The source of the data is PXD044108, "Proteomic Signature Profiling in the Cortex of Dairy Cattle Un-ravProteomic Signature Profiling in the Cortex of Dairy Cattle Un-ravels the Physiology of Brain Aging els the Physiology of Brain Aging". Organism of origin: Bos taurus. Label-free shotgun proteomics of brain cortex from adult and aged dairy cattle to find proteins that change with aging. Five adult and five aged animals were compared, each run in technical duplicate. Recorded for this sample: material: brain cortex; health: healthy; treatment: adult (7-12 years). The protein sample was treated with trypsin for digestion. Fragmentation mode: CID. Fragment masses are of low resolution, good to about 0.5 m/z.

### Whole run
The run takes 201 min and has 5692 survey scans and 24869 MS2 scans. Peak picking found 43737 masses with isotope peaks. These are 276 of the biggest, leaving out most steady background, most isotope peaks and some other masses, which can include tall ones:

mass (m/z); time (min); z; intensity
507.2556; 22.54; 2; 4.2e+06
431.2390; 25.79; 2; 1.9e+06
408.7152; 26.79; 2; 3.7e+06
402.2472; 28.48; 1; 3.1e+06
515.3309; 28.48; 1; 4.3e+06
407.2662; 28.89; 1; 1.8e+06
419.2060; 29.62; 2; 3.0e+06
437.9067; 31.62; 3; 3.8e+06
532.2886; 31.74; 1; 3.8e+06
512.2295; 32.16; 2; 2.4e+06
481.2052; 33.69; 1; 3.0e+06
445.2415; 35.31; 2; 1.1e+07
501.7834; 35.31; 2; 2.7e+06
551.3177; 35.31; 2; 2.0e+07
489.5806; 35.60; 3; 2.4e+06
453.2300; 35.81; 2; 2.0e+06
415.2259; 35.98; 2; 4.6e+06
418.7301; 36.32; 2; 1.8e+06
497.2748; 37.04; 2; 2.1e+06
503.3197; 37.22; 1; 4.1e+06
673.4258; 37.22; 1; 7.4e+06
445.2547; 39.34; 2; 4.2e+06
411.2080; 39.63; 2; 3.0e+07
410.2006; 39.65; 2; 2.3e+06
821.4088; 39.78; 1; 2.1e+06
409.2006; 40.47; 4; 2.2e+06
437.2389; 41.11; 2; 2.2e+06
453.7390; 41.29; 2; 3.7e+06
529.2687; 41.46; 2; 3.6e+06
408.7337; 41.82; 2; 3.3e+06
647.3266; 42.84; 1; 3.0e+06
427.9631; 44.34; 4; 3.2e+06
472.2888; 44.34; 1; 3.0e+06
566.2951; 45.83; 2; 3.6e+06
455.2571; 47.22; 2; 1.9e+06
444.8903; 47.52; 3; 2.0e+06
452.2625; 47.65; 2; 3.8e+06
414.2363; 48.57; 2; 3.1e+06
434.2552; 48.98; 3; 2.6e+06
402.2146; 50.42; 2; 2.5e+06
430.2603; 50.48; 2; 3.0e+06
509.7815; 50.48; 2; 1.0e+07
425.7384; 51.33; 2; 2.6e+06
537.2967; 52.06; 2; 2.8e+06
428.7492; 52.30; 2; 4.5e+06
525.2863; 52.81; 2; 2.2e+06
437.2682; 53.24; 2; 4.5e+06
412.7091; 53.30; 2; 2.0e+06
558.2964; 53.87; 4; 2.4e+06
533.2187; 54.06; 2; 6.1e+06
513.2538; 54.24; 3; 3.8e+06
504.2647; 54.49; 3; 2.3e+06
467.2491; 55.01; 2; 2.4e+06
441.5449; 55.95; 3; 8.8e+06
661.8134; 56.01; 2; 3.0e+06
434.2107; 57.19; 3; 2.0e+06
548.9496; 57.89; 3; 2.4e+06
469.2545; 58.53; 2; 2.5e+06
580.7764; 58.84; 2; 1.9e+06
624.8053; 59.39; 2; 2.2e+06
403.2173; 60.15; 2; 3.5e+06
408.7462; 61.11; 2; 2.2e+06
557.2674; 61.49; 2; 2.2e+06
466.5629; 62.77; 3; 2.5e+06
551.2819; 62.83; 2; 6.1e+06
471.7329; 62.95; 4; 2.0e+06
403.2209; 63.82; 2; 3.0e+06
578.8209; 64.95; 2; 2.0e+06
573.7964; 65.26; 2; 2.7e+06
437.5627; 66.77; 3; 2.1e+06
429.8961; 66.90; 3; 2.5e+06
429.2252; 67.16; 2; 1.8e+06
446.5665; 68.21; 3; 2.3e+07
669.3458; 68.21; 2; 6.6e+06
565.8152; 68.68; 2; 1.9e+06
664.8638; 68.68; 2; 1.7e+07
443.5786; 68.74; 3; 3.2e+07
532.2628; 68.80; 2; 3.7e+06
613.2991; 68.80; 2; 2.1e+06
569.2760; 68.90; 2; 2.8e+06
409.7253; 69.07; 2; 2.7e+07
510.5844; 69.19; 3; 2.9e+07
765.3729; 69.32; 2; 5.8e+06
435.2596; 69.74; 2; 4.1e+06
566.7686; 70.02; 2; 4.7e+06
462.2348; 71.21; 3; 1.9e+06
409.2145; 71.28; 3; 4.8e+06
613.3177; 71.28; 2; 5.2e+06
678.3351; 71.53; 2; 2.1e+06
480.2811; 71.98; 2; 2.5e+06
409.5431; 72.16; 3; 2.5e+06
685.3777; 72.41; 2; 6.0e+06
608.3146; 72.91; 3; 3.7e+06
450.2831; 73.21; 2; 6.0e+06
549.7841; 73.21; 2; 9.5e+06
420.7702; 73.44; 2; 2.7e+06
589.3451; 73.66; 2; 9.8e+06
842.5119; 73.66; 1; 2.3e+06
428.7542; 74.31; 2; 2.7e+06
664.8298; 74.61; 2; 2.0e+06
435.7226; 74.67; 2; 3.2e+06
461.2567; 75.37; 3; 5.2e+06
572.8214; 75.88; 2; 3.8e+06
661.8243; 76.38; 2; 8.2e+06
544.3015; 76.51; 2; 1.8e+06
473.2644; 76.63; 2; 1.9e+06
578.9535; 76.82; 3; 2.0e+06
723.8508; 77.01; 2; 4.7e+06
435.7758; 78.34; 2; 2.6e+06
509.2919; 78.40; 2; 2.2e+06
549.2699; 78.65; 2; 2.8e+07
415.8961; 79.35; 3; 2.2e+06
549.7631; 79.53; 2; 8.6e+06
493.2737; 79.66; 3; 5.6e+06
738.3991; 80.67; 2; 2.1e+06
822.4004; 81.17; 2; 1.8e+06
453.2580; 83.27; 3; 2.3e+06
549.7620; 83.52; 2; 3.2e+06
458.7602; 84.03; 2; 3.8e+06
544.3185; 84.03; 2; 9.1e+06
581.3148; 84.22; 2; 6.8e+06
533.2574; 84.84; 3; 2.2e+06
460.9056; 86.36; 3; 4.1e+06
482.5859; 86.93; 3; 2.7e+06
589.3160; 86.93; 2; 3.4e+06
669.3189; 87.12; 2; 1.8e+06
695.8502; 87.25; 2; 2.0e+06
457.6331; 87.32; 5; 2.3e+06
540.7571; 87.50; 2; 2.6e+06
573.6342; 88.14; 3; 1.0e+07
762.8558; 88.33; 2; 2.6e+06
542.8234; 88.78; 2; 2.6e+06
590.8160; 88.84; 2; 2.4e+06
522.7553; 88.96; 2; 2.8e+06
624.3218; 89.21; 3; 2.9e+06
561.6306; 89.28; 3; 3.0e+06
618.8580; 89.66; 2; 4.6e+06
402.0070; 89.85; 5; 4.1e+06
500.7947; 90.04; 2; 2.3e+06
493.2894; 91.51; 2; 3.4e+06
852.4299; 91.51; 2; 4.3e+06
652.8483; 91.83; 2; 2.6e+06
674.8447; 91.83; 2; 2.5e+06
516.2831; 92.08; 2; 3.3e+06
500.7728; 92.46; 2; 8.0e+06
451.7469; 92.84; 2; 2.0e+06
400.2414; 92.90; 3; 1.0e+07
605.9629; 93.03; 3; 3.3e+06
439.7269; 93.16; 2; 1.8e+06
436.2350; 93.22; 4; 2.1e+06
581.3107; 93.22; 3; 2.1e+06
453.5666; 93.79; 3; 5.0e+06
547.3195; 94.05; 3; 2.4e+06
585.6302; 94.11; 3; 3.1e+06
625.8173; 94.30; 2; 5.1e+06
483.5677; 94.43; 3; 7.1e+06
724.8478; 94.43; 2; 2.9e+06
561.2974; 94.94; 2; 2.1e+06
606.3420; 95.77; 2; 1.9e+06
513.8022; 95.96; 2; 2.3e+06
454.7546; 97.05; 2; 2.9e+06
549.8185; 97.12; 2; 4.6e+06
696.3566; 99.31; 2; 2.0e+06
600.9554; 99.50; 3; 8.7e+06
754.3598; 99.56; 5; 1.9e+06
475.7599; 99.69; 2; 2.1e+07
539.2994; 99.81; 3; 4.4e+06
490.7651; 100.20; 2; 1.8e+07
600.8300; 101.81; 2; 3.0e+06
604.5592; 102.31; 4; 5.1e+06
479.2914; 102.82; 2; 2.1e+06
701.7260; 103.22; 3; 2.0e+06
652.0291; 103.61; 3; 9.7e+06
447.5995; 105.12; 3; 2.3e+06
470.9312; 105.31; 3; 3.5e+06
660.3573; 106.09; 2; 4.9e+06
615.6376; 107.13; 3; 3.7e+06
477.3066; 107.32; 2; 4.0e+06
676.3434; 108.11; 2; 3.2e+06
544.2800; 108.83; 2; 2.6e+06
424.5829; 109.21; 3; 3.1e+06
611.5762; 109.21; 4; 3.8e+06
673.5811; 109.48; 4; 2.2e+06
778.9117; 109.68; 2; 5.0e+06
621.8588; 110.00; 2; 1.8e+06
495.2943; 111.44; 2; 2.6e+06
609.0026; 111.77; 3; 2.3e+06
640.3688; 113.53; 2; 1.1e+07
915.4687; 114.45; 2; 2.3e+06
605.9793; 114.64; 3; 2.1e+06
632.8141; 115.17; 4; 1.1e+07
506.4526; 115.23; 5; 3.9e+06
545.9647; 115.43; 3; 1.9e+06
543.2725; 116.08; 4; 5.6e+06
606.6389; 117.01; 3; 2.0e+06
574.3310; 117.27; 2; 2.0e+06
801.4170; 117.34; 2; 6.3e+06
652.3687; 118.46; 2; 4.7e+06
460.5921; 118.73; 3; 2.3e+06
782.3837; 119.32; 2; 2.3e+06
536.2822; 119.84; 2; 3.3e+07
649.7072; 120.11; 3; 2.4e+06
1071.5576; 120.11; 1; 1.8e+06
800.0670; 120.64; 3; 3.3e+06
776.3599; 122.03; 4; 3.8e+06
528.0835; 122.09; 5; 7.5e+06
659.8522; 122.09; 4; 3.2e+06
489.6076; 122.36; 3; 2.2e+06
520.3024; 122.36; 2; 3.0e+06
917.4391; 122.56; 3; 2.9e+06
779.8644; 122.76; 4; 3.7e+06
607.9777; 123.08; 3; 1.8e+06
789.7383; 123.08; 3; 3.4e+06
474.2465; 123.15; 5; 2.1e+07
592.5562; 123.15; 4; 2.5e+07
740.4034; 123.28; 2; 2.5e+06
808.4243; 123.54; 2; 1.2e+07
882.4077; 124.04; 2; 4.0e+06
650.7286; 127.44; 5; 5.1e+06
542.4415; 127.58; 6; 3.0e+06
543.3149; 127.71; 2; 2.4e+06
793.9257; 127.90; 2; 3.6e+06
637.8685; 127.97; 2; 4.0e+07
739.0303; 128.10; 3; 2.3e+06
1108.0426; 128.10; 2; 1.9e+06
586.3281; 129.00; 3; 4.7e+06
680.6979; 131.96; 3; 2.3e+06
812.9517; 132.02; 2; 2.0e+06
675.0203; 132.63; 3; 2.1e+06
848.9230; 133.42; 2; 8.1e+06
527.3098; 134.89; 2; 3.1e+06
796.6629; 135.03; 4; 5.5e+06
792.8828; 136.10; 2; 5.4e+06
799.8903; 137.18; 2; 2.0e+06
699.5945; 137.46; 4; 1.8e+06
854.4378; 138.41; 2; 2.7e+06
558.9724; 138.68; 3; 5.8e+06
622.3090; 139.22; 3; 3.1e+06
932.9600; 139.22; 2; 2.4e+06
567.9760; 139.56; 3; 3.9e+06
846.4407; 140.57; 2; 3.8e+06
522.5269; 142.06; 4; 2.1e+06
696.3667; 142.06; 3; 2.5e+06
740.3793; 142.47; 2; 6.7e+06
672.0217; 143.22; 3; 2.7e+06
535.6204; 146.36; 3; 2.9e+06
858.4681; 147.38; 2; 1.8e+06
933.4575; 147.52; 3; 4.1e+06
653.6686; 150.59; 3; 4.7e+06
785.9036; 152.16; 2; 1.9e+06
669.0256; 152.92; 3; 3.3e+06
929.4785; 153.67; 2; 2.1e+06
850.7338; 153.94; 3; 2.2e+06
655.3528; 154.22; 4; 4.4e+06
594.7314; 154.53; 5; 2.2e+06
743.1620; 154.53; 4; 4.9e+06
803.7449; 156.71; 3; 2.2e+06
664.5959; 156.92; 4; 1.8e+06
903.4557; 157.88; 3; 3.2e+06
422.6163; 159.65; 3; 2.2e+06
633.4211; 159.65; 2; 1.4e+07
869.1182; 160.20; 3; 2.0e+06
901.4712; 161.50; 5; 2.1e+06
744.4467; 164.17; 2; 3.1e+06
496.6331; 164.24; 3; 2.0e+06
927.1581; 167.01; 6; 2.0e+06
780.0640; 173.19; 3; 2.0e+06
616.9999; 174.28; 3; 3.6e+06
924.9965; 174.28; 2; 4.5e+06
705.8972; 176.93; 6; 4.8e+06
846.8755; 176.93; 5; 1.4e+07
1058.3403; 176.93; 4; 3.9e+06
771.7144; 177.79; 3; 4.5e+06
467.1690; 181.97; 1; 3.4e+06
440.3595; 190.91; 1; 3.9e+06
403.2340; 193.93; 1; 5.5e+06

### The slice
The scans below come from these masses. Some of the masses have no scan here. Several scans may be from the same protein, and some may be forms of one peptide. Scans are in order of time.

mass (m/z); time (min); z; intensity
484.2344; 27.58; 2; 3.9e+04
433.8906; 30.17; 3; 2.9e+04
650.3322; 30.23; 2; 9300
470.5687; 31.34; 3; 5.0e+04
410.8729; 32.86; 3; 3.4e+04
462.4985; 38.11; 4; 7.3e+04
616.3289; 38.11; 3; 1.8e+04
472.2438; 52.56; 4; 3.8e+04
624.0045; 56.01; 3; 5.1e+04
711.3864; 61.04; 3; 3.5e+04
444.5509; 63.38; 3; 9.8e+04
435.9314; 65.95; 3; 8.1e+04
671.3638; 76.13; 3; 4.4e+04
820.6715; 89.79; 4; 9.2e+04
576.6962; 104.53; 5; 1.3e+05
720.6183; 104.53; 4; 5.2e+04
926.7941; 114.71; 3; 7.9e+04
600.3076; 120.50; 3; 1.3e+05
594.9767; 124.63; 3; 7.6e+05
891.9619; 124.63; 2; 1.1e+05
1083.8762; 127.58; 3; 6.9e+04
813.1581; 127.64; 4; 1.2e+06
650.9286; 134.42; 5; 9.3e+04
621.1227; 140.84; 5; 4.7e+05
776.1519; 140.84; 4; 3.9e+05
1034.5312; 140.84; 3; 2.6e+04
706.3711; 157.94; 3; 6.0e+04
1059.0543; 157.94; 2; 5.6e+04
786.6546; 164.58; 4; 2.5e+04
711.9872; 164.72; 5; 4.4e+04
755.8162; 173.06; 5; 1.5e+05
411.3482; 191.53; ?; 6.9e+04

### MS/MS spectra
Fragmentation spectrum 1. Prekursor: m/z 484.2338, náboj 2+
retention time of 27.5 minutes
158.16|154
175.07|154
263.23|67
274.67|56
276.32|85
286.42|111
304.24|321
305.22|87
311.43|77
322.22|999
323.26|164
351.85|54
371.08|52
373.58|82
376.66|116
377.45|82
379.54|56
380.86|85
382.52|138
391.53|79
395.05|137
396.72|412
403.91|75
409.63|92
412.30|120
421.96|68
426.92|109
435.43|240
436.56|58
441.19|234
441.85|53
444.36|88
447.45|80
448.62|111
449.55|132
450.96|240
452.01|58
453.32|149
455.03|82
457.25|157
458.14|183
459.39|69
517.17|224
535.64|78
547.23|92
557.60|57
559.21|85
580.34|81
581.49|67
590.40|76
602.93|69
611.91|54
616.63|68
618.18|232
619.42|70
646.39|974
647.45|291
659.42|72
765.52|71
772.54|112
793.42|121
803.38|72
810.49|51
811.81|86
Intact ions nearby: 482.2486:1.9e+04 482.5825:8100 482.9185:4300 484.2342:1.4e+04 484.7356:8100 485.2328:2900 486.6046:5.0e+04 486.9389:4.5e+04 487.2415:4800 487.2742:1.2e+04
Interpretation: SGSEREFR, probability 99%
Protein: ADP/ATP translocase 3 (SLC25A6, P32007)
Peak labels: y2 at 322.22, b6 at 646.39, y4++ or y2-H2O at 304.24, b6 M+1 at 647.45, b5 at 517.17, y1 at 175.07, y1-NH3 at 158.16, b7 at 793.42, y6++ at 412.30, y4-NH3 at 590.40

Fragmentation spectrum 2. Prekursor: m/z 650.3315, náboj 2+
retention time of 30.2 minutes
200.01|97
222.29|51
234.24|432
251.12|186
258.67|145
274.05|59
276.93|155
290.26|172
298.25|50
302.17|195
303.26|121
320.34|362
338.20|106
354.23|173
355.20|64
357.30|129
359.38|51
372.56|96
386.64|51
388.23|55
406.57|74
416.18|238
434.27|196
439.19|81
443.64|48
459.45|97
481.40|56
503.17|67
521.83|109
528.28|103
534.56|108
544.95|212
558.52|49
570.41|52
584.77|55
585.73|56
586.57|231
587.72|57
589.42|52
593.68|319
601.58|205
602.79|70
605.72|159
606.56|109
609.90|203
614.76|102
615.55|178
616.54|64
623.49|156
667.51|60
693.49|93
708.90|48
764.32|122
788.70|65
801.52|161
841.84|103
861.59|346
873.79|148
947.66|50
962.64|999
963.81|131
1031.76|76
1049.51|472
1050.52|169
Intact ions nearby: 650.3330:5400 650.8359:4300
Interpretation: LHSTPASPSSTSK, probability 99%
Protein: Bassoon presynaptic cytomatrix protein (BSN, E1BMN9)
Peak labels: y10 at 962.64, y11 at 1049.51, y2 at 234.24, b3-H2O at 320.34, y9 at 861.59, y12++ at 593.68, b2 at 251.12, y11 M+1 at 1050.52, y10 M+1 at 963.81, y8 at 764.32, b3 at 338.20, y7 at 693.49, b4 at 439.19, y11-H2O at 1031.76, b10-H2O at 947.66

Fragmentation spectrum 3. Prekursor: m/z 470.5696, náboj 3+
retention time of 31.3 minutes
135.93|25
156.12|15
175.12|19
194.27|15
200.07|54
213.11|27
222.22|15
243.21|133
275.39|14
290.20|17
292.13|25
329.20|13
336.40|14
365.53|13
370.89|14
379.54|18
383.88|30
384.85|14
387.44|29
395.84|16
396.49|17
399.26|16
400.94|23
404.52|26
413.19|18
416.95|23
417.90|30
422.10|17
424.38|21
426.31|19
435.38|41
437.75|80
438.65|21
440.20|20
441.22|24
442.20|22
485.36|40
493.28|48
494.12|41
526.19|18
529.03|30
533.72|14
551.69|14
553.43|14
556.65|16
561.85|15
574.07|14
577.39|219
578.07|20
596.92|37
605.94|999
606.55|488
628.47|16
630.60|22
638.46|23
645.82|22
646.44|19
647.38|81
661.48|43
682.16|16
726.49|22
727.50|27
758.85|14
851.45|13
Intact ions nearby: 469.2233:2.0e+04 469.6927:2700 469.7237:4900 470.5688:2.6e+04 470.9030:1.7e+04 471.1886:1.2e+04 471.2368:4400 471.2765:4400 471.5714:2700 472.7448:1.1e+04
Interpretation: AQGPAGQEADGPRR, probability 99%
Protein: Bassoon presynaptic cytomatrix protein (BSN, E1BMN9)
Peak labels: y12++ at 605.94, y11++ at 577.39, y4++ at 243.21, b2 at 200.07, y9++ at 493.28, y4 at 485.36, y10++ at 529.03, y7++ at 400.94

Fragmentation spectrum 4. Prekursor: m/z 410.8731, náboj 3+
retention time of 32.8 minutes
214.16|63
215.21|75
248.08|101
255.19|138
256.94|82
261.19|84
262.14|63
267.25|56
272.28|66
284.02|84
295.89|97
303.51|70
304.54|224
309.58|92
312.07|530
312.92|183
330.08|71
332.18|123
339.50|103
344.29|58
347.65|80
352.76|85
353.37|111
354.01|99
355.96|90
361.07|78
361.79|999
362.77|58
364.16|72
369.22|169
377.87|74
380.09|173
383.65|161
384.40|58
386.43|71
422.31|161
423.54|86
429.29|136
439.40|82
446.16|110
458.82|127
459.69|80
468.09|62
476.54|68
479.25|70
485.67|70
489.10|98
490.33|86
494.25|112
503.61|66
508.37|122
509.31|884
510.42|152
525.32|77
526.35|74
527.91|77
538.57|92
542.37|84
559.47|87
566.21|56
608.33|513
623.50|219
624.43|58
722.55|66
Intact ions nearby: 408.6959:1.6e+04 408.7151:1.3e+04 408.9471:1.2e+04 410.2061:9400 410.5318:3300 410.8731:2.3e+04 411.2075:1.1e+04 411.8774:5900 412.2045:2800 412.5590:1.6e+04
Interpretation: GRPSPQVSC(cam)SR, probability 99%
Protein: Intercellular adhesion molecule 5 (ICAM5, A0AAA9S660)
Peak labels: b7++ at 361.79, y4 at 509.31, b6++ at 312.07, y5 at 608.33, b6 at 623.50, y3 at 422.31, y4 M+1 at 510.42, b7 at 722.55, b2 at 214.16, b6 M+1 at 624.43

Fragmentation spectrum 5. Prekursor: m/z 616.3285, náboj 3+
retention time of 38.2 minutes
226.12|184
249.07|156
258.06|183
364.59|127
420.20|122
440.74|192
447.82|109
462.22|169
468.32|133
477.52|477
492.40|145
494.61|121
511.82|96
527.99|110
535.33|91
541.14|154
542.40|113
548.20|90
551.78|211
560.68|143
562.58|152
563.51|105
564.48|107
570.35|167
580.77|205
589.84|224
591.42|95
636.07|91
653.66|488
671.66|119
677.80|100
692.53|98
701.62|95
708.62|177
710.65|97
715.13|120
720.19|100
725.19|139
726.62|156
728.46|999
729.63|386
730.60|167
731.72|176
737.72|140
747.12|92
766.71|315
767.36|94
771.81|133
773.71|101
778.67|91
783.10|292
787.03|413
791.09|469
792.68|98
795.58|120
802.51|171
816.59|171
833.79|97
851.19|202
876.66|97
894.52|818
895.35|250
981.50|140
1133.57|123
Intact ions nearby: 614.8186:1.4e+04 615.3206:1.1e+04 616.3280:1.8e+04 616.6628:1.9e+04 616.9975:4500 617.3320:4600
Interpretation: HEARPHPQPSPAPAVQK, probability 99%
Protein: Bassoon presynaptic cytomatrix protein (BSN, E1BMN9)
Peak labels: b6 at 728.46, y9 at 894.52, b12++ at 653.66, b8++ at 477.52, y15++ at 791.09, b15++ at 787.03, b6 M+1 at 729.63, y9 M+1 at 895.35, b16++ at 851.19, b2-H2O at 249.07, b14++ at 737.72, b8-H2O++ or b13+++ at 468.32, y5 at 542.40, y9++ at 447.82, y10++ at 511.82, b5 at 591.42

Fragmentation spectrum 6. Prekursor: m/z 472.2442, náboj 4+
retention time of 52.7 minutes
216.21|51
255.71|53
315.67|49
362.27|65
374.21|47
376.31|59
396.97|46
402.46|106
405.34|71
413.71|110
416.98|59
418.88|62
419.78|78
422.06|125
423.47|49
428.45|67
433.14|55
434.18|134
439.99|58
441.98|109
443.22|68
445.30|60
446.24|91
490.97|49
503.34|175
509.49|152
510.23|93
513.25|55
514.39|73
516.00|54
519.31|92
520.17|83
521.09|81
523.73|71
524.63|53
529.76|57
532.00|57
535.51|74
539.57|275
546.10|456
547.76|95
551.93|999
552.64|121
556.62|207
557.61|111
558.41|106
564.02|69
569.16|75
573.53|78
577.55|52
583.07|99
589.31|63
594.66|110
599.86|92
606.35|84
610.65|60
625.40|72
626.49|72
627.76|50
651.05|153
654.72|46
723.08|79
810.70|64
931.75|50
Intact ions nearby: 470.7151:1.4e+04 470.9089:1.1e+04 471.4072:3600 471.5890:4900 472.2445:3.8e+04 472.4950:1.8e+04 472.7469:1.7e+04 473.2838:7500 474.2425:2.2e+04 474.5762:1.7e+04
Interpretation: SQQQLHSPGLSPSHSPAK, probability 98%
Protein: Bassoon presynaptic cytomatrix protein (BSN, E1BMN9)
Peak labels: y16-H2O+++ at 551.93, y4 at 402.46, y12++ at 583.07, b2 at 216.21, y10++ at 490.97

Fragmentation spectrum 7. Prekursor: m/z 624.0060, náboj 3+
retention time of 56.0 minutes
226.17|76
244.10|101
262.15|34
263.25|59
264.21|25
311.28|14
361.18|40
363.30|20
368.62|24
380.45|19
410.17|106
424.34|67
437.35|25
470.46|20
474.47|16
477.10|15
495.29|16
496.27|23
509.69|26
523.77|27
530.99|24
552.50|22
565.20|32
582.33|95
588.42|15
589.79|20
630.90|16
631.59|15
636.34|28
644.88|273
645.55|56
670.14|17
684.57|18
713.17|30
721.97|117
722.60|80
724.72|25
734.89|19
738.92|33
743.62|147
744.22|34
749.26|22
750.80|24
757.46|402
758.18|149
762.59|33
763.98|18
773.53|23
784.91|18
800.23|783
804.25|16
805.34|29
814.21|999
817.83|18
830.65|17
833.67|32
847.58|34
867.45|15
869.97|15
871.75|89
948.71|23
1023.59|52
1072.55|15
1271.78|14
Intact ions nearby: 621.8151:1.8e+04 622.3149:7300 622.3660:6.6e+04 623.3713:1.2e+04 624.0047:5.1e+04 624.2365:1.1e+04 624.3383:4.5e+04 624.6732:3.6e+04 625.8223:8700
Interpretation: GGPRPRPEPSQEPGALPK, probability 90%
Protein: Bassoon presynaptic cytomatrix protein (BSN, E1BMN9)
Peak labels: b16++ at 814.21, b15++ at 757.46, b12++ at 644.88, b14++ at 721.97, y4-H2O at 410.17, y2 at 244.10, y6 at 582.33, y2-H2O at 226.17, y10 at 1023.59, b8 at 847.58

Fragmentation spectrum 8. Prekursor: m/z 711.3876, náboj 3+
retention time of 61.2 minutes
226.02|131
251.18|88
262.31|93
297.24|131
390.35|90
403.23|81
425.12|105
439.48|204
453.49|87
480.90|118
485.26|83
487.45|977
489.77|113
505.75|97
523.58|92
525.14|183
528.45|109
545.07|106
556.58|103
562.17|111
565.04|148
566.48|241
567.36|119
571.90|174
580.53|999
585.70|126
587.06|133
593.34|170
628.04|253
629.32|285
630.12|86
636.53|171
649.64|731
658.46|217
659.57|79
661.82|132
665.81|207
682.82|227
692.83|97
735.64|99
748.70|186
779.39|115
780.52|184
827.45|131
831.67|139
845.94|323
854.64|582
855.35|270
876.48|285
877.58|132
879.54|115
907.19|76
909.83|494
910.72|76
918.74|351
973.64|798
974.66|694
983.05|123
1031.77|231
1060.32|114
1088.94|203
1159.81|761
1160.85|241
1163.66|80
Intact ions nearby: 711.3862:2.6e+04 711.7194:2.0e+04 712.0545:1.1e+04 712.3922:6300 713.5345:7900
Interpretation: APQQGRPPQAQPPPGPGPAGVK, probability 99%
Protein: Bassoon presynaptic cytomatrix protein (BSN, E1BMN9)
Peak labels: b11++ at 580.53, y11++ at 487.45, y11 at 973.64, b11 at 1159.81, y18++ at 854.64, y19++ at 918.74, y10 at 876.48, b12++ at 629.32, b11 M+1 at 1160.85, b10 at 1031.77, b17++ at 831.67, y13++ at 587.06, y10 M+1 at 877.58, b3 at 297.24, b9++ at 480.90, y6 at 528.45, b7 at 735.64, y5-H2O at 453.49

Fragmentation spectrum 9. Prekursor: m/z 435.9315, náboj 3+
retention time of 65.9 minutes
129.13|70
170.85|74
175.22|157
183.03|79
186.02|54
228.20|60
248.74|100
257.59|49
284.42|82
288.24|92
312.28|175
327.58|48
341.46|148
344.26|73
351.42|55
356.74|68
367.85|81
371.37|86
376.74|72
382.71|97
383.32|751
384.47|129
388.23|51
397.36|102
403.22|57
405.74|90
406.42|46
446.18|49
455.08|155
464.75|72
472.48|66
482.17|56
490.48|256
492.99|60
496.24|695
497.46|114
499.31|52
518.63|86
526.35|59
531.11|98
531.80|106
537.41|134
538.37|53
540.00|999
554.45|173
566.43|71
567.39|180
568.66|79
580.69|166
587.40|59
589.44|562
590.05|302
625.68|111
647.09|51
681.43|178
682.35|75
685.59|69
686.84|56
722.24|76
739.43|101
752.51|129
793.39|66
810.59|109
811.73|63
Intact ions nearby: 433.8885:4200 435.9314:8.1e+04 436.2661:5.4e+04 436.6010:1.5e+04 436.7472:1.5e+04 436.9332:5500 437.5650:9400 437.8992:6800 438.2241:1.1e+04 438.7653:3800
Interpretation: KVVAGVANALAHR, probability 99%
Protein: Hemoglobin subunit beta (HBB, P02070) (or a close relative)
Peak labels: y11++ at 540.00, y3 at 383.32, y4 at 496.24, y12++ at 589.44, y10++ at 490.48, y5 at 567.39, y6 at 681.43, y2 at 312.28, b6 at 554.45, y1 at 175.22, y9++ at 455.08, y6++ at 341.46, b6-NH3 at 537.41, y3 M+1 at 384.47, y7 at 752.51, b9 at 810.59, b8 at 739.43, y4++ at 248.74, b9++ at 405.74, y5++ at 284.42, y6 M+1 at 682.35, y7++ at 376.74, b12++ at 566.43, b9 M+1 at 811.73, b6-NH3 M+1 at 538.37

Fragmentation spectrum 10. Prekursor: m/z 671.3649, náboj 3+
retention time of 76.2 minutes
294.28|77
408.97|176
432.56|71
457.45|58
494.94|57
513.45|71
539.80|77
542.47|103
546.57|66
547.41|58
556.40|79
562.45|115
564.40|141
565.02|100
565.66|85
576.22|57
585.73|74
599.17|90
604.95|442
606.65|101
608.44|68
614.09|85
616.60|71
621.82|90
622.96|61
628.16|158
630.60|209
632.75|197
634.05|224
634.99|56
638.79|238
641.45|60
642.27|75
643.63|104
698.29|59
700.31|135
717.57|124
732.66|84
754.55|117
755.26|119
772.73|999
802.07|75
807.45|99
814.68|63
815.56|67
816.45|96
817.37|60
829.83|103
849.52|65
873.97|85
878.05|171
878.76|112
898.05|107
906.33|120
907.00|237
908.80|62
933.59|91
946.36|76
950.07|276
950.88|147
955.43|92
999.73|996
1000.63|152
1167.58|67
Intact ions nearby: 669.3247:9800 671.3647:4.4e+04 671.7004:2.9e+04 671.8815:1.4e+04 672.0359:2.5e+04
Interpretation: LSGPNPSVSNKDVSVLRDK, probability 99%
Protein: Thy-1 membrane glycoprotein (THY1, F6QMY2)
Peak labels: y14++ at 772.73, y17+++ at 604.95, y18++ at 950.07, y18+++ at 634.05, y5 or y11++ at 630.60, y7++ at 408.97, y16++ at 878.05, y6-NH3 at 700.31, y6 at 717.57, y17++ at 906.33, y15++ at 829.83, y7 at 816.45, b18++ at 933.59, y4-H2O at 513.45, y7 M+1 at 817.37

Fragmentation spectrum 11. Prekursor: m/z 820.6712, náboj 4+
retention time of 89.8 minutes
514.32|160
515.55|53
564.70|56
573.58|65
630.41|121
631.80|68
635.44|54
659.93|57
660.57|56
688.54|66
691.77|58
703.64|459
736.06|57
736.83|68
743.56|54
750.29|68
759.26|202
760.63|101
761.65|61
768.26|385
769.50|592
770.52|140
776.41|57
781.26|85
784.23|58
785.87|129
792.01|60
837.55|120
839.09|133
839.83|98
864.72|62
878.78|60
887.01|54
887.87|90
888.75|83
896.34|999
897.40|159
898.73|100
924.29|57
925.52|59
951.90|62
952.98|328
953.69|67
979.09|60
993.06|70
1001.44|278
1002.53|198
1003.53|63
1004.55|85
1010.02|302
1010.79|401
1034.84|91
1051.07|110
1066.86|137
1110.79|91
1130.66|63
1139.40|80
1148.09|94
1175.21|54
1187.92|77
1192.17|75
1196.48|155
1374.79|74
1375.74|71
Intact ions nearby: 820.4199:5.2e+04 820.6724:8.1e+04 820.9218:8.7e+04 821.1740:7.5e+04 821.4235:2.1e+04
Interpretation: KIYQNIQDGSLDLN(deam)AAESGVQHKPSAPQGGR, probability 55%; else KIYQNIQDGSLDLNAAESGVQ(deam)HKPSAPQGGR, probability 25%; else KIYQNIQDGSLDLNAAESGVQHKPSAPQGGR as its M+1 isotope, probability 5%
Protein: Ras-related protein Rab-14 (RAB14, Q3ZBG1)
Peak labels (top candidate): y18++ at 896.34, y8 at 769.50, y14++ at 703.64, y20++ at 1010.79, y15++ at 768.26, y19++ at 952.98, b19++ at 1010.02, y5 at 514.32, y24++ at 1196.48, y8 M+1 at 770.52, y17++ at 839.09, b6 at 760.63, y10 at 1034.84, y22++ at 1110.79, y23++ at 1139.40, b22++ at 1192.17, b12++ at 688.54, b6 M+1 at 761.65, y13++ at 659.93, b6-NH3 at 743.56

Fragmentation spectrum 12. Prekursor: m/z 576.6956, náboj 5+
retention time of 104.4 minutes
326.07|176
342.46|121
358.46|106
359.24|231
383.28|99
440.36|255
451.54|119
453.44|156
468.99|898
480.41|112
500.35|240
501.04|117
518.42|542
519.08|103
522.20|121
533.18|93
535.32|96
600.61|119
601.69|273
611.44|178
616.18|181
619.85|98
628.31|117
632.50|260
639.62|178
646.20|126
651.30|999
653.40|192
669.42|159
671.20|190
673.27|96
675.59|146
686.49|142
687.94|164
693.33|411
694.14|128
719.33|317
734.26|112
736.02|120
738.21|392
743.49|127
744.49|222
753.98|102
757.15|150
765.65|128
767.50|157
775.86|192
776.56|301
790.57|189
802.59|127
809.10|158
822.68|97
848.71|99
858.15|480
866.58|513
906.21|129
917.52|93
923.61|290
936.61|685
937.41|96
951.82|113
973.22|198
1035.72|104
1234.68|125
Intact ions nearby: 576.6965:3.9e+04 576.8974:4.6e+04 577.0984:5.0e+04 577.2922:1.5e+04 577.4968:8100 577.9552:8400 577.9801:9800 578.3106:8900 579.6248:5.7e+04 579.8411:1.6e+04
Interpretation: KKPSIGGGGFSDKDLEDIVGGGDYKPDK, probability 99%
Protein: CD99 antigen-like protein 2 (CD99L2, A1A4K1)
Peak labels: y18+++ at 651.30, y9++ at 468.99, y9 at 936.61, y10++ at 518.42, b17++ at 866.58, y21+++ at 738.21, y20+++ at 719.33, y12++ or y5-H2O at 632.50, y8++ at 440.36, y3 at 359.24, b6 at 611.44, b14++ at 687.94, b16++ at 809.10, y10 at 1035.72

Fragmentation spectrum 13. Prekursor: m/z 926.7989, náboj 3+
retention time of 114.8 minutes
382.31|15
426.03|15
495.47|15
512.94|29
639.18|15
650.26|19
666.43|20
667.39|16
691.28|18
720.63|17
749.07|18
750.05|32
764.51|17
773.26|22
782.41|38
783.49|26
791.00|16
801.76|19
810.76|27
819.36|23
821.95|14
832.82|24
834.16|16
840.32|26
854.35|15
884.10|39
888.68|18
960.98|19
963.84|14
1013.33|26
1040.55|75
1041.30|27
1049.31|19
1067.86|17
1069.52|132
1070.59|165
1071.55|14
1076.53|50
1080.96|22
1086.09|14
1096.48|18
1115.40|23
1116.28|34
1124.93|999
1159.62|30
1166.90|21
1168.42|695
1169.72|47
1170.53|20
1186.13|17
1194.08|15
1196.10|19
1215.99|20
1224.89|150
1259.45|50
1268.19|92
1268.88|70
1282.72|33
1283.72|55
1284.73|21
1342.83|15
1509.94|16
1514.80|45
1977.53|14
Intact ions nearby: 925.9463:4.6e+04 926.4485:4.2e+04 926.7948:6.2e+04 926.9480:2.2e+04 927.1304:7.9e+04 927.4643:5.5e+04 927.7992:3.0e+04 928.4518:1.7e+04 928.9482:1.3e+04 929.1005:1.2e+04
Interpretation: SGVSLSPAPIYSSDSHYTSLEQTVPR, probability 90%
Protein: Bassoon presynaptic cytomatrix protein (BSN, E1BMN9)
Peak labels: y20++ at 1124.93, y21++ at 1168.42, y22++ at 1224.89, y23++ at 1268.19, y18++ at 1040.55, y13-H2O at 1514.80, y20+++ at 750.05, b12 at 1159.62, b21-H2O++ at 1080.96

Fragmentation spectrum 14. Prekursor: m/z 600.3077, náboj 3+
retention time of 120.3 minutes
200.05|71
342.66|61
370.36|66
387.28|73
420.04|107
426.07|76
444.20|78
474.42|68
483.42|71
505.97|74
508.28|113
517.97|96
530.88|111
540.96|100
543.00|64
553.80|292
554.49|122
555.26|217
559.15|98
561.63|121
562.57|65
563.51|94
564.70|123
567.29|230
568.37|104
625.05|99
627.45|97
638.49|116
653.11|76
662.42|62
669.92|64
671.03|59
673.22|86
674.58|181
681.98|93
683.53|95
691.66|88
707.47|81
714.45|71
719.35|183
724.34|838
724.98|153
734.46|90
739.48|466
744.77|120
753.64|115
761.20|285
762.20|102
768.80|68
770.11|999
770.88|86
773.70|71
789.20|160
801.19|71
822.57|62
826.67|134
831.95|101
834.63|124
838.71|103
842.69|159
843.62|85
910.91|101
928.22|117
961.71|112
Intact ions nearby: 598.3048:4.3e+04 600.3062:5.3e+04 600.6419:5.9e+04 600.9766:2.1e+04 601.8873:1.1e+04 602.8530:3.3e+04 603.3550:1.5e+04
Interpretation: M(ox)LTAEEKAAVTAFWSK, probability 99%
Protein: a variant or close relative of Hemoglobin subunit beta (HBB, P02070)
Peak labels: y14++ at 770.11, y6 at 739.48, y4 at 567.29, y10++ at 555.26, y13++ at 719.35, y15++ at 826.67, y5 at 638.49, b9 at 961.71, b10++ at 530.88, y7++ or y3 at 420.04, y4 M+1 at 568.37, y7 at 838.71

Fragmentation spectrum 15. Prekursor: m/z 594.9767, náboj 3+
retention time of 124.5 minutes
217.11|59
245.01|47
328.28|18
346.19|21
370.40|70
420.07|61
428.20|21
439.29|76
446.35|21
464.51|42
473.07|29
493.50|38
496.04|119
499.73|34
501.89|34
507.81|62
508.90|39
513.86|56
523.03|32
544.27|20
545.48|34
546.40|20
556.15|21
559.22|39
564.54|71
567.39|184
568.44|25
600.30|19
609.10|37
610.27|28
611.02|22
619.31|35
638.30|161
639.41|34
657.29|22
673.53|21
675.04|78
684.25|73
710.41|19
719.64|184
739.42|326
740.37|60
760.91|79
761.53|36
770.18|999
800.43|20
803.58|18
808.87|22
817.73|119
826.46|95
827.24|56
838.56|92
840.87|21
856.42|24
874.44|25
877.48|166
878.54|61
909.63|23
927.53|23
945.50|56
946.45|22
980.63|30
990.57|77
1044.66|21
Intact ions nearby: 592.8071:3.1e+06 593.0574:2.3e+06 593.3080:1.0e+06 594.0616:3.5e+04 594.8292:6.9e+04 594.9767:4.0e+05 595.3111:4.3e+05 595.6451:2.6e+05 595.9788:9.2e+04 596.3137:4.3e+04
Compared with scan 14, the neutral mass is about 15.99 Da lighter. Recurring here: scan 14's y4, y5, y6, y7, y13++, y14++ and y15++. Moved by the same mass: scan 14's b9 to 945.50.
Interpretation: MLTAEEKAAVTAFWSK, probability 99%
Protein: a variant or close relative of Hemoglobin subunit beta (HBB, P02070)
Peak labels: y14++ at 770.18, y6 at 739.42, y4 at 567.39, y13++ at 719.64, y5 at 638.30, y15-H2O++ at 817.73, y15++ at 826.46, y7 at 838.56, y6 M+1 at 740.37, b9 at 945.50, b2 at 245.01, y11++ at 619.31, y5 M+1 at 639.41, y9 at 980.63, b8 at 874.44, y4 M+1 at 568.44, y8 at 909.63, b6-H2O at 657.29, b9 M+1 at 946.45, b3 at 346.19, b10 at 1044.66

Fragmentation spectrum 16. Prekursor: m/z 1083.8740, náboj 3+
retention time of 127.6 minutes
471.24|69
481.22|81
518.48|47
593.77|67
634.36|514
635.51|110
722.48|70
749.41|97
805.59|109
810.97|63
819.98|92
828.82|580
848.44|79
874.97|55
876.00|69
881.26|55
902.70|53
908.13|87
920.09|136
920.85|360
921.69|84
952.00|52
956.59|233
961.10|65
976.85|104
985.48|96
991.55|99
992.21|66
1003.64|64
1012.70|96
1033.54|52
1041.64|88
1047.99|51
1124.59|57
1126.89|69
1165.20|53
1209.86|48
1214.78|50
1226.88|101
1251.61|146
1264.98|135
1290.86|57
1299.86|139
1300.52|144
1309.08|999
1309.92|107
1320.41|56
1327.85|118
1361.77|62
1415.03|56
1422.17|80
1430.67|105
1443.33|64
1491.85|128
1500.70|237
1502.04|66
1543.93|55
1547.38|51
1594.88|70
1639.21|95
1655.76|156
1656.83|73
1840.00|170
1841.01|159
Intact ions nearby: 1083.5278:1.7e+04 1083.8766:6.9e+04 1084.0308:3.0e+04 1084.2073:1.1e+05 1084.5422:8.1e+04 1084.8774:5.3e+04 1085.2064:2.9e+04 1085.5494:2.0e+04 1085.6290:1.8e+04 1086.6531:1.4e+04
Interpretation: HLDDLKGTFAALSELHC(cam)DKLHVDPENFK, probability 90%
Protein: Hemoglobin subunit beta (HBB, P02070) (or a close relative)
Peak labels: b23++ at 1309.08, b22-H2O+++ or b22-NH3+++ at 828.82, y5 at 634.36, y26++ at 1500.70, b22++ at 1251.61, b23-H2O++ at 1299.86, y22++ at 1264.98, y5 M+1 at 635.51, y10 at 1226.88, y6 at 749.41, b18++ at 1012.70, y8 at 985.48, y13++ at 819.98, b4 at 481.22, b25++ at 1422.17, y7 at 848.44, b6 at 722.48, b15-NH3 at 1594.88, b18-H2O++ at 1003.64, b16++ at 874.97

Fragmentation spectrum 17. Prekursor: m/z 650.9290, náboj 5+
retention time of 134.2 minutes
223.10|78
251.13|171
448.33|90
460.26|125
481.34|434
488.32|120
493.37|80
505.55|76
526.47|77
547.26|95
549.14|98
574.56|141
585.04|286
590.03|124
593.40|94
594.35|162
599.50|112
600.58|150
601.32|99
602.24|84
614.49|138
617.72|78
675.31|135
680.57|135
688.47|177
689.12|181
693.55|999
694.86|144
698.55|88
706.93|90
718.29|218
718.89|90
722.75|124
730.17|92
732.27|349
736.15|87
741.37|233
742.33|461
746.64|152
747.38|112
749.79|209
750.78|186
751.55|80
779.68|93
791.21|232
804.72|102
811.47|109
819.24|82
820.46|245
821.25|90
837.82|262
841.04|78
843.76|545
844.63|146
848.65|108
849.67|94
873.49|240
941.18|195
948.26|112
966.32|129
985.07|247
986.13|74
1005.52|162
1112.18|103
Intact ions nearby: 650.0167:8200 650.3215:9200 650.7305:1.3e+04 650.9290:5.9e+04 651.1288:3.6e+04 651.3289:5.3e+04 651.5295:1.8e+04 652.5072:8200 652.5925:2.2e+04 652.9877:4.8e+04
Interpretation: HLDDLKGTFAALSELHC(cam)DKLHVDPEN(deam)FK, probability 70%; else HLDDLKGTFAALSELHC(cam)DKLHVDPENFK as its M+1 isotope, probability 15%
Protein: Hemoglobin subunit beta (HBB, P02070) (or a close relative)
Peak labels (top candidate): y22+++ at 843.76, y19+++ at 742.33, b4 at 481.34, y16++ at 985.07, y13++ at 820.46, b2 at 251.13, b5 at 594.35, y10++ at 614.49, a2 at 223.10

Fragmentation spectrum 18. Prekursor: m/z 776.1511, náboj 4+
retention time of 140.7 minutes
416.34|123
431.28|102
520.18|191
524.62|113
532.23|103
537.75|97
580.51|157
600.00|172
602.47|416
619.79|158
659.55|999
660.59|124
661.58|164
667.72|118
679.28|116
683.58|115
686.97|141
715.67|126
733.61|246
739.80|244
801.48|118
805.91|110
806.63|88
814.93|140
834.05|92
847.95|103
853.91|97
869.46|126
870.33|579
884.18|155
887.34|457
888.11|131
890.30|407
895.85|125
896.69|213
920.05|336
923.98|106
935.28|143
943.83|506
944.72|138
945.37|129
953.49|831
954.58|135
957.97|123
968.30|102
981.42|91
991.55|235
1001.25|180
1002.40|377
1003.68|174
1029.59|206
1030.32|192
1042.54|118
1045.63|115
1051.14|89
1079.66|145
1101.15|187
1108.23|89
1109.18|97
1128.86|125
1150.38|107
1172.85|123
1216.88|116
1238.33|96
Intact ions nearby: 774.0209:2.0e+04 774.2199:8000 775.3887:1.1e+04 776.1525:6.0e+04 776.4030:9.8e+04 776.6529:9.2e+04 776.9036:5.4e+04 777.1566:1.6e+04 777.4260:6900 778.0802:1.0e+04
Interpretation: MLTAEEKAAVTAFWSKVHVDEVGGEALGR, probability 99%
Protein: a variant or close relative of Hemoglobin subunit beta (HBB, P02070)
Peak labels: y7 at 659.55, y27+++ at 953.49, y16++ at 870.33, y17++ at 943.83, y9 at 887.34, y6 at 602.47, y10 at 1002.40, b26+++ at 920.05, y14++ at 733.61, y19++ at 1029.59, b18++ at 1001.25, b9 at 945.37, y7 M+1 at 660.59, b21++ at 1172.85, y4 at 416.34, y22++ at 1150.38, b20++ at 1108.23

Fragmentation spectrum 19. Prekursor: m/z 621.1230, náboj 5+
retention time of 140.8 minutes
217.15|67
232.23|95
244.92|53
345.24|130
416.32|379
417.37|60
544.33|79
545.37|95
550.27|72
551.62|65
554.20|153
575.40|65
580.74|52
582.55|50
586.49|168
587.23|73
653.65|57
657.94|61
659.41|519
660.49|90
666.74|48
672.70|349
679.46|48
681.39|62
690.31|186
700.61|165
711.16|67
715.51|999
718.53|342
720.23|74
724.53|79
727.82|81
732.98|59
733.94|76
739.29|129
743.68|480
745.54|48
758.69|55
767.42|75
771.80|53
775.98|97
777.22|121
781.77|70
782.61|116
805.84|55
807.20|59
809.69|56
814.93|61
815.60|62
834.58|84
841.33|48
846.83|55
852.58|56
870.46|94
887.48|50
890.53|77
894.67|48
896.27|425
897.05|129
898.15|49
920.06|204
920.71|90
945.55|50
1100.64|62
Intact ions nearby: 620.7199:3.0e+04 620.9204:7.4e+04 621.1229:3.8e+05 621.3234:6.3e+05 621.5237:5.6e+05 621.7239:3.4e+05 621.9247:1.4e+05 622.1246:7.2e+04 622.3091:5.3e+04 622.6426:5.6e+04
The same neutral mass as scan 18, at another charge and at about the same time. The peaks in common include that scan's b9, y4, y7 and y9.
Interpretation: MLTAEEKAAVTAFWSKVHVDEVGGEALGR, probability 99%
Protein: a variant or close relative of Hemoglobin subunit beta (HBB, P02070)
Peak labels: y7 at 659.41, y21+++ at 743.68, b25+++ or y25+++ at 896.27, y4 at 416.32, y3 at 345.24, b20+++ at 739.29, y15++ at 777.22, y5 at 545.37, y2 at 232.23, y7 M+1 at 660.49, a2 at 217.15, y9 at 887.48, b9 at 945.55

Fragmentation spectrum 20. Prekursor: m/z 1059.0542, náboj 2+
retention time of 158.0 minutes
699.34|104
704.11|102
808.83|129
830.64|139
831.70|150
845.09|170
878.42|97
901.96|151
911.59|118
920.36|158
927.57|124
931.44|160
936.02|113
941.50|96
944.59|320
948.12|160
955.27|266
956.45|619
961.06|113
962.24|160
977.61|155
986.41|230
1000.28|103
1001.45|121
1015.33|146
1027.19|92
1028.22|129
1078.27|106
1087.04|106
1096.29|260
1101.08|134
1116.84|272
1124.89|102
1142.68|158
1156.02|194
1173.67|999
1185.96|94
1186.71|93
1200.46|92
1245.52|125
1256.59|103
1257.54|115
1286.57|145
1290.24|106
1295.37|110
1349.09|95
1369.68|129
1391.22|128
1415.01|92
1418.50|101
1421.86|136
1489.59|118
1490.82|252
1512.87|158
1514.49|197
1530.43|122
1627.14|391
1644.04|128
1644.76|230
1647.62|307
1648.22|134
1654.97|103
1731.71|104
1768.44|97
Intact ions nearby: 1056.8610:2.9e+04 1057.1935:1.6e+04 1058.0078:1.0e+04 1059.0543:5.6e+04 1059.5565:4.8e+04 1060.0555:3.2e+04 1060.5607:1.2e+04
Interpretation: AIEIFEQIGANTMDNPLLK, probability 90%
Protein: Beta-soluble NSF attachment protein (NAPB, P81126)
Peak labels: y11 at 1173.67, b8 at 944.59, b15 at 1647.62, y10 at 1116.84, y8 at 931.44, b7 at 831.70, y12 at 1286.57, y7 at 830.64, b8-NH3 at 927.57, b9 at 1001.45, y6 at 699.34

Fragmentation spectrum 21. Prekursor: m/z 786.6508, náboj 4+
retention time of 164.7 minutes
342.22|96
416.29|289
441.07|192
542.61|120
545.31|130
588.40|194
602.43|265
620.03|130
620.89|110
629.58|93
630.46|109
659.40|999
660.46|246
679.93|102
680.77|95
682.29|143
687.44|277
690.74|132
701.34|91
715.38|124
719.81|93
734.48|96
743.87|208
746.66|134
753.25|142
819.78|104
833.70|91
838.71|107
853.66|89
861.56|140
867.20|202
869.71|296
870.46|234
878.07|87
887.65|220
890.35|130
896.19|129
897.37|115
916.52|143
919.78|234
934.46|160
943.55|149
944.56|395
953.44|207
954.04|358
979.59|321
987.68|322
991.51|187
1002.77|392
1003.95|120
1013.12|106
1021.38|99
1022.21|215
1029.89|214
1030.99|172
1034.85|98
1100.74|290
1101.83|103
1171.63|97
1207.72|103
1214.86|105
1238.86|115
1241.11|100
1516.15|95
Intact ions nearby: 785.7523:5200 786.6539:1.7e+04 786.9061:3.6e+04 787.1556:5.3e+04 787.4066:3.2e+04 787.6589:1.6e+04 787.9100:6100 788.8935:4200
Relative to scan 19, the neutral mass is about 42.00 Da heavier. Recurring here: scan 19's y4, y5, y7 and y9. Moved by the same mass: scan 19's b9 to 987.68.
Interpretation: (ac)-MLTAEEKAAVTAFWSKVHVDEVGGEALGR, probability 99%
Protein: a variant or close relative of Hemoglobin subunit beta (HBB, P02070)
Peak labels: y7 at 659.40, b17-H2O++ at 944.56, y10 at 1002.77, b9 at 987.68, y4 at 416.29, y6 at 602.43, y7 M+1 at 660.46, y26+++ at 919.78, y9 at 887.65, b18++ at 1022.21, y19++ at 1029.89, y27+++ or b17++ at 953.44, b5 at 588.40, y17++ at 943.55, b8 at 916.52, y5 at 545.31, y12++ at 620.03, y10 M+1 at 1003.95, y12 at 1238.86

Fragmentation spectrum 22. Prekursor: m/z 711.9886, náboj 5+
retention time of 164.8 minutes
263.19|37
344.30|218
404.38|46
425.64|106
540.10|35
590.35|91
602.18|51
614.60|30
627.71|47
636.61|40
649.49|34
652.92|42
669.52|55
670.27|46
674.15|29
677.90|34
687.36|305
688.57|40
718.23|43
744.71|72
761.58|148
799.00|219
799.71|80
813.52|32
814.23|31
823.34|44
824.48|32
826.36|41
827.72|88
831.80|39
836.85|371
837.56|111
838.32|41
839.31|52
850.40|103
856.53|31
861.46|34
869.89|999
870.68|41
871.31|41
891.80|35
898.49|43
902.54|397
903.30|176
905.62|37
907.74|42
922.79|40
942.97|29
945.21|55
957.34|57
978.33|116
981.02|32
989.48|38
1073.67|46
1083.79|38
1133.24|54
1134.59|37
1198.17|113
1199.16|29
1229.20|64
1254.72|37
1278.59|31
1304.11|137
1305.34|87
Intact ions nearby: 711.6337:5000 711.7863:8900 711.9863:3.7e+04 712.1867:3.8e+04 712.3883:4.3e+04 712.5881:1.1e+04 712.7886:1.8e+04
Interpretation: AAVTAFWSKVHVDEVGGEALGRLLVVYPWTQR as its M+1 isotope, probability 90%
Protein: a variant or close relative of Hemoglobin subunit beta (HBB, P02070)
Peak labels: b25+++ at 869.89, b26+++ at 902.54, b24+++ or y14++ at 836.85, y5 at 687.36, b23+++ at 799.00, y5++ at 344.30, b25++ at 1304.11, b19++ at 978.33, y6++ at 425.64, y6 at 850.40, y4 at 590.35, y3 at 404.38, b12++ at 649.49

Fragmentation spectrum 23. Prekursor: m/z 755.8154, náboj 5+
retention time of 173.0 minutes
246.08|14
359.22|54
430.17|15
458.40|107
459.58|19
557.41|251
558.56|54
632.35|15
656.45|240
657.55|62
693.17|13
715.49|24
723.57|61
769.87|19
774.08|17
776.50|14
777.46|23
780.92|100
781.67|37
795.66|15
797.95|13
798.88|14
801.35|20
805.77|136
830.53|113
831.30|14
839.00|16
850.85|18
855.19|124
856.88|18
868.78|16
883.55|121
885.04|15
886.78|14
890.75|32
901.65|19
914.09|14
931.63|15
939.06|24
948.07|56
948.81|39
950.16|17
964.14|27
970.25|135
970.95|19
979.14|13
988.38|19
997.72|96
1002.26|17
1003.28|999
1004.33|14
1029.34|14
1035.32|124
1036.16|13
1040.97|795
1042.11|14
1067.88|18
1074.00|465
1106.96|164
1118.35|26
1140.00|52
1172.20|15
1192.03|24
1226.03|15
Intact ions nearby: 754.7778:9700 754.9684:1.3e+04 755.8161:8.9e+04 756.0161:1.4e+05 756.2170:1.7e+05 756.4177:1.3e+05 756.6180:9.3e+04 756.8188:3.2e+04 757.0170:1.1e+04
Interpretation: GTFAALSELHC(cam)DKLHVDPENFKLLGNVLVVVLAR, probability 90%
Protein: Hemoglobin subunit beta (HBB, P02070) (or a close relative)
Peak labels: b27+++ at 1003.28, b28+++ at 1040.97, b29+++ at 1074.00, y5 at 557.41, y6 at 656.45, b30+++ at 1106.96, b26+++ at 970.25, y4 at 458.40, y6 M+1 at 657.55, b17++ at 948.07, y5 M+1 at 558.56, b16++ at 890.75, b20++ at 1118.35, b17-H2O++ at 939.06, b8 at 777.46, y4 M+1 at 459.58

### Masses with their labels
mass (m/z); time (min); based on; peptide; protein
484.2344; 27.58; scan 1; SGSEREFR; SLC25A6
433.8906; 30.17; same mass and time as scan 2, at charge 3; LHSTPASPSSTSK; BSN
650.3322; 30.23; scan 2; LHSTPASPSSTSK; BSN
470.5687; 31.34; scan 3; AQGPAGQEADGPRR; BSN
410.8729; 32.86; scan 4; GRPSPQVSC(cam)SR; ICAM5
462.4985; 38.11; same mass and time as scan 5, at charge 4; HEARPHPQPSPAPAVQK; BSN
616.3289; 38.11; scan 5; HEARPHPQPSPAPAVQK; BSN
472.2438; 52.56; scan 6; SQQQLHSPGLSPSHSPAK; BSN
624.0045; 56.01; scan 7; GGPRPRPEPSQEPGALPK; BSN
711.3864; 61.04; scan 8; APQQGRPPQAQPPPGPGPAGVK; BSN
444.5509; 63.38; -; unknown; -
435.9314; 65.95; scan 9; KVVAGVANALAHR; HBB (or a close relative)
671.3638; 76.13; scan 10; LSGPNPSVSNKDVSVLRDK; THY1
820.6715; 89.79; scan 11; KIYQNIQDGSLDLN(deam)AAESGVQHKPSAPQGGR (modification uncertain); RAB14
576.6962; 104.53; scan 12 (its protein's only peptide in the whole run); KKPSIGGGGFSDKDLEDIVGGGDYKPDK; CD99L2 (rests on one peptide)
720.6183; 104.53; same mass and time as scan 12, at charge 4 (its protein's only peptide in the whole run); KKPSIGGGGFSDKDLEDIVGGGDYKPDK; CD99L2 (rests on one peptide)
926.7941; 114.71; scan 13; SGVSLSPAPIYSSDSHYTSLEQTVPR; BSN
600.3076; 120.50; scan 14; M(ox)LTAEEKAAVTAFWSK; a variant or close relative of HBB
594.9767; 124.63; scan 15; MLTAEEKAAVTAFWSK; a variant or close relative of HBB
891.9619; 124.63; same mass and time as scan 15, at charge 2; MLTAEEKAAVTAFWSK; a variant or close relative of HBB
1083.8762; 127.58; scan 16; HLDDLKGTFAALSELHC(cam)DKLHVDPENFK; HBB (or a close relative)
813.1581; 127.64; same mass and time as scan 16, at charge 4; HLDDLKGTFAALSELHC(cam)DKLHVDPENFK; HBB (or a close relative)
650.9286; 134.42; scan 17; HLDDLKGTFAALSELHC(cam)DKLHVDPEN(deam)FK (uncertain); HBB (or a close relative)
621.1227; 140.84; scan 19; MLTAEEKAAVTAFWSKVHVDEVGGEALGR; a variant or close relative of HBB
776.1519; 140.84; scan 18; MLTAEEKAAVTAFWSKVHVDEVGGEALGR; a variant or close relative of HBB
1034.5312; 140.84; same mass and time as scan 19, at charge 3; MLTAEEKAAVTAFWSKVHVDEVGGEALGR; a variant or close relative of HBB
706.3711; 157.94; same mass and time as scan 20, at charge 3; AIEIFEQIGANTMDNPLLK; NAPB
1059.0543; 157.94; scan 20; AIEIFEQIGANTMDNPLLK; NAPB
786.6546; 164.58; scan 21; (ac)-MLTAEEKAAVTAFWSKVHVDEVGGEALGR; a variant or close relative of HBB
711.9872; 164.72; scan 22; AAVTAFWSKVHVDEVGGEALGRLLVVYPWTQR as its M+1 isotope; a variant or close relative of HBB
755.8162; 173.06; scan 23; GTFAALSELHC(cam)DKLHVDPENFKLLGNVLVVVLAR; HBB (or a close relative)
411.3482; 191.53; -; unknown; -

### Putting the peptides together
- Scans 2, 3, 5, 6, 7, 8 and 13: 7 peptides of Bassoon presynaptic cytomatrix protein (BSN, E1BMN9). These scans cover residues 106-119, 230-247, 865-882, 1345-1357, 3192-3217, 3666-3682 and 3839-3860 of its 3914 residues.
- Scans 9, 14, 15, 16, 17, 18, 19, 21, 22 and 23: 6 peptides of Hemoglobin subunit beta (HBB, P02070) or of its close relatives.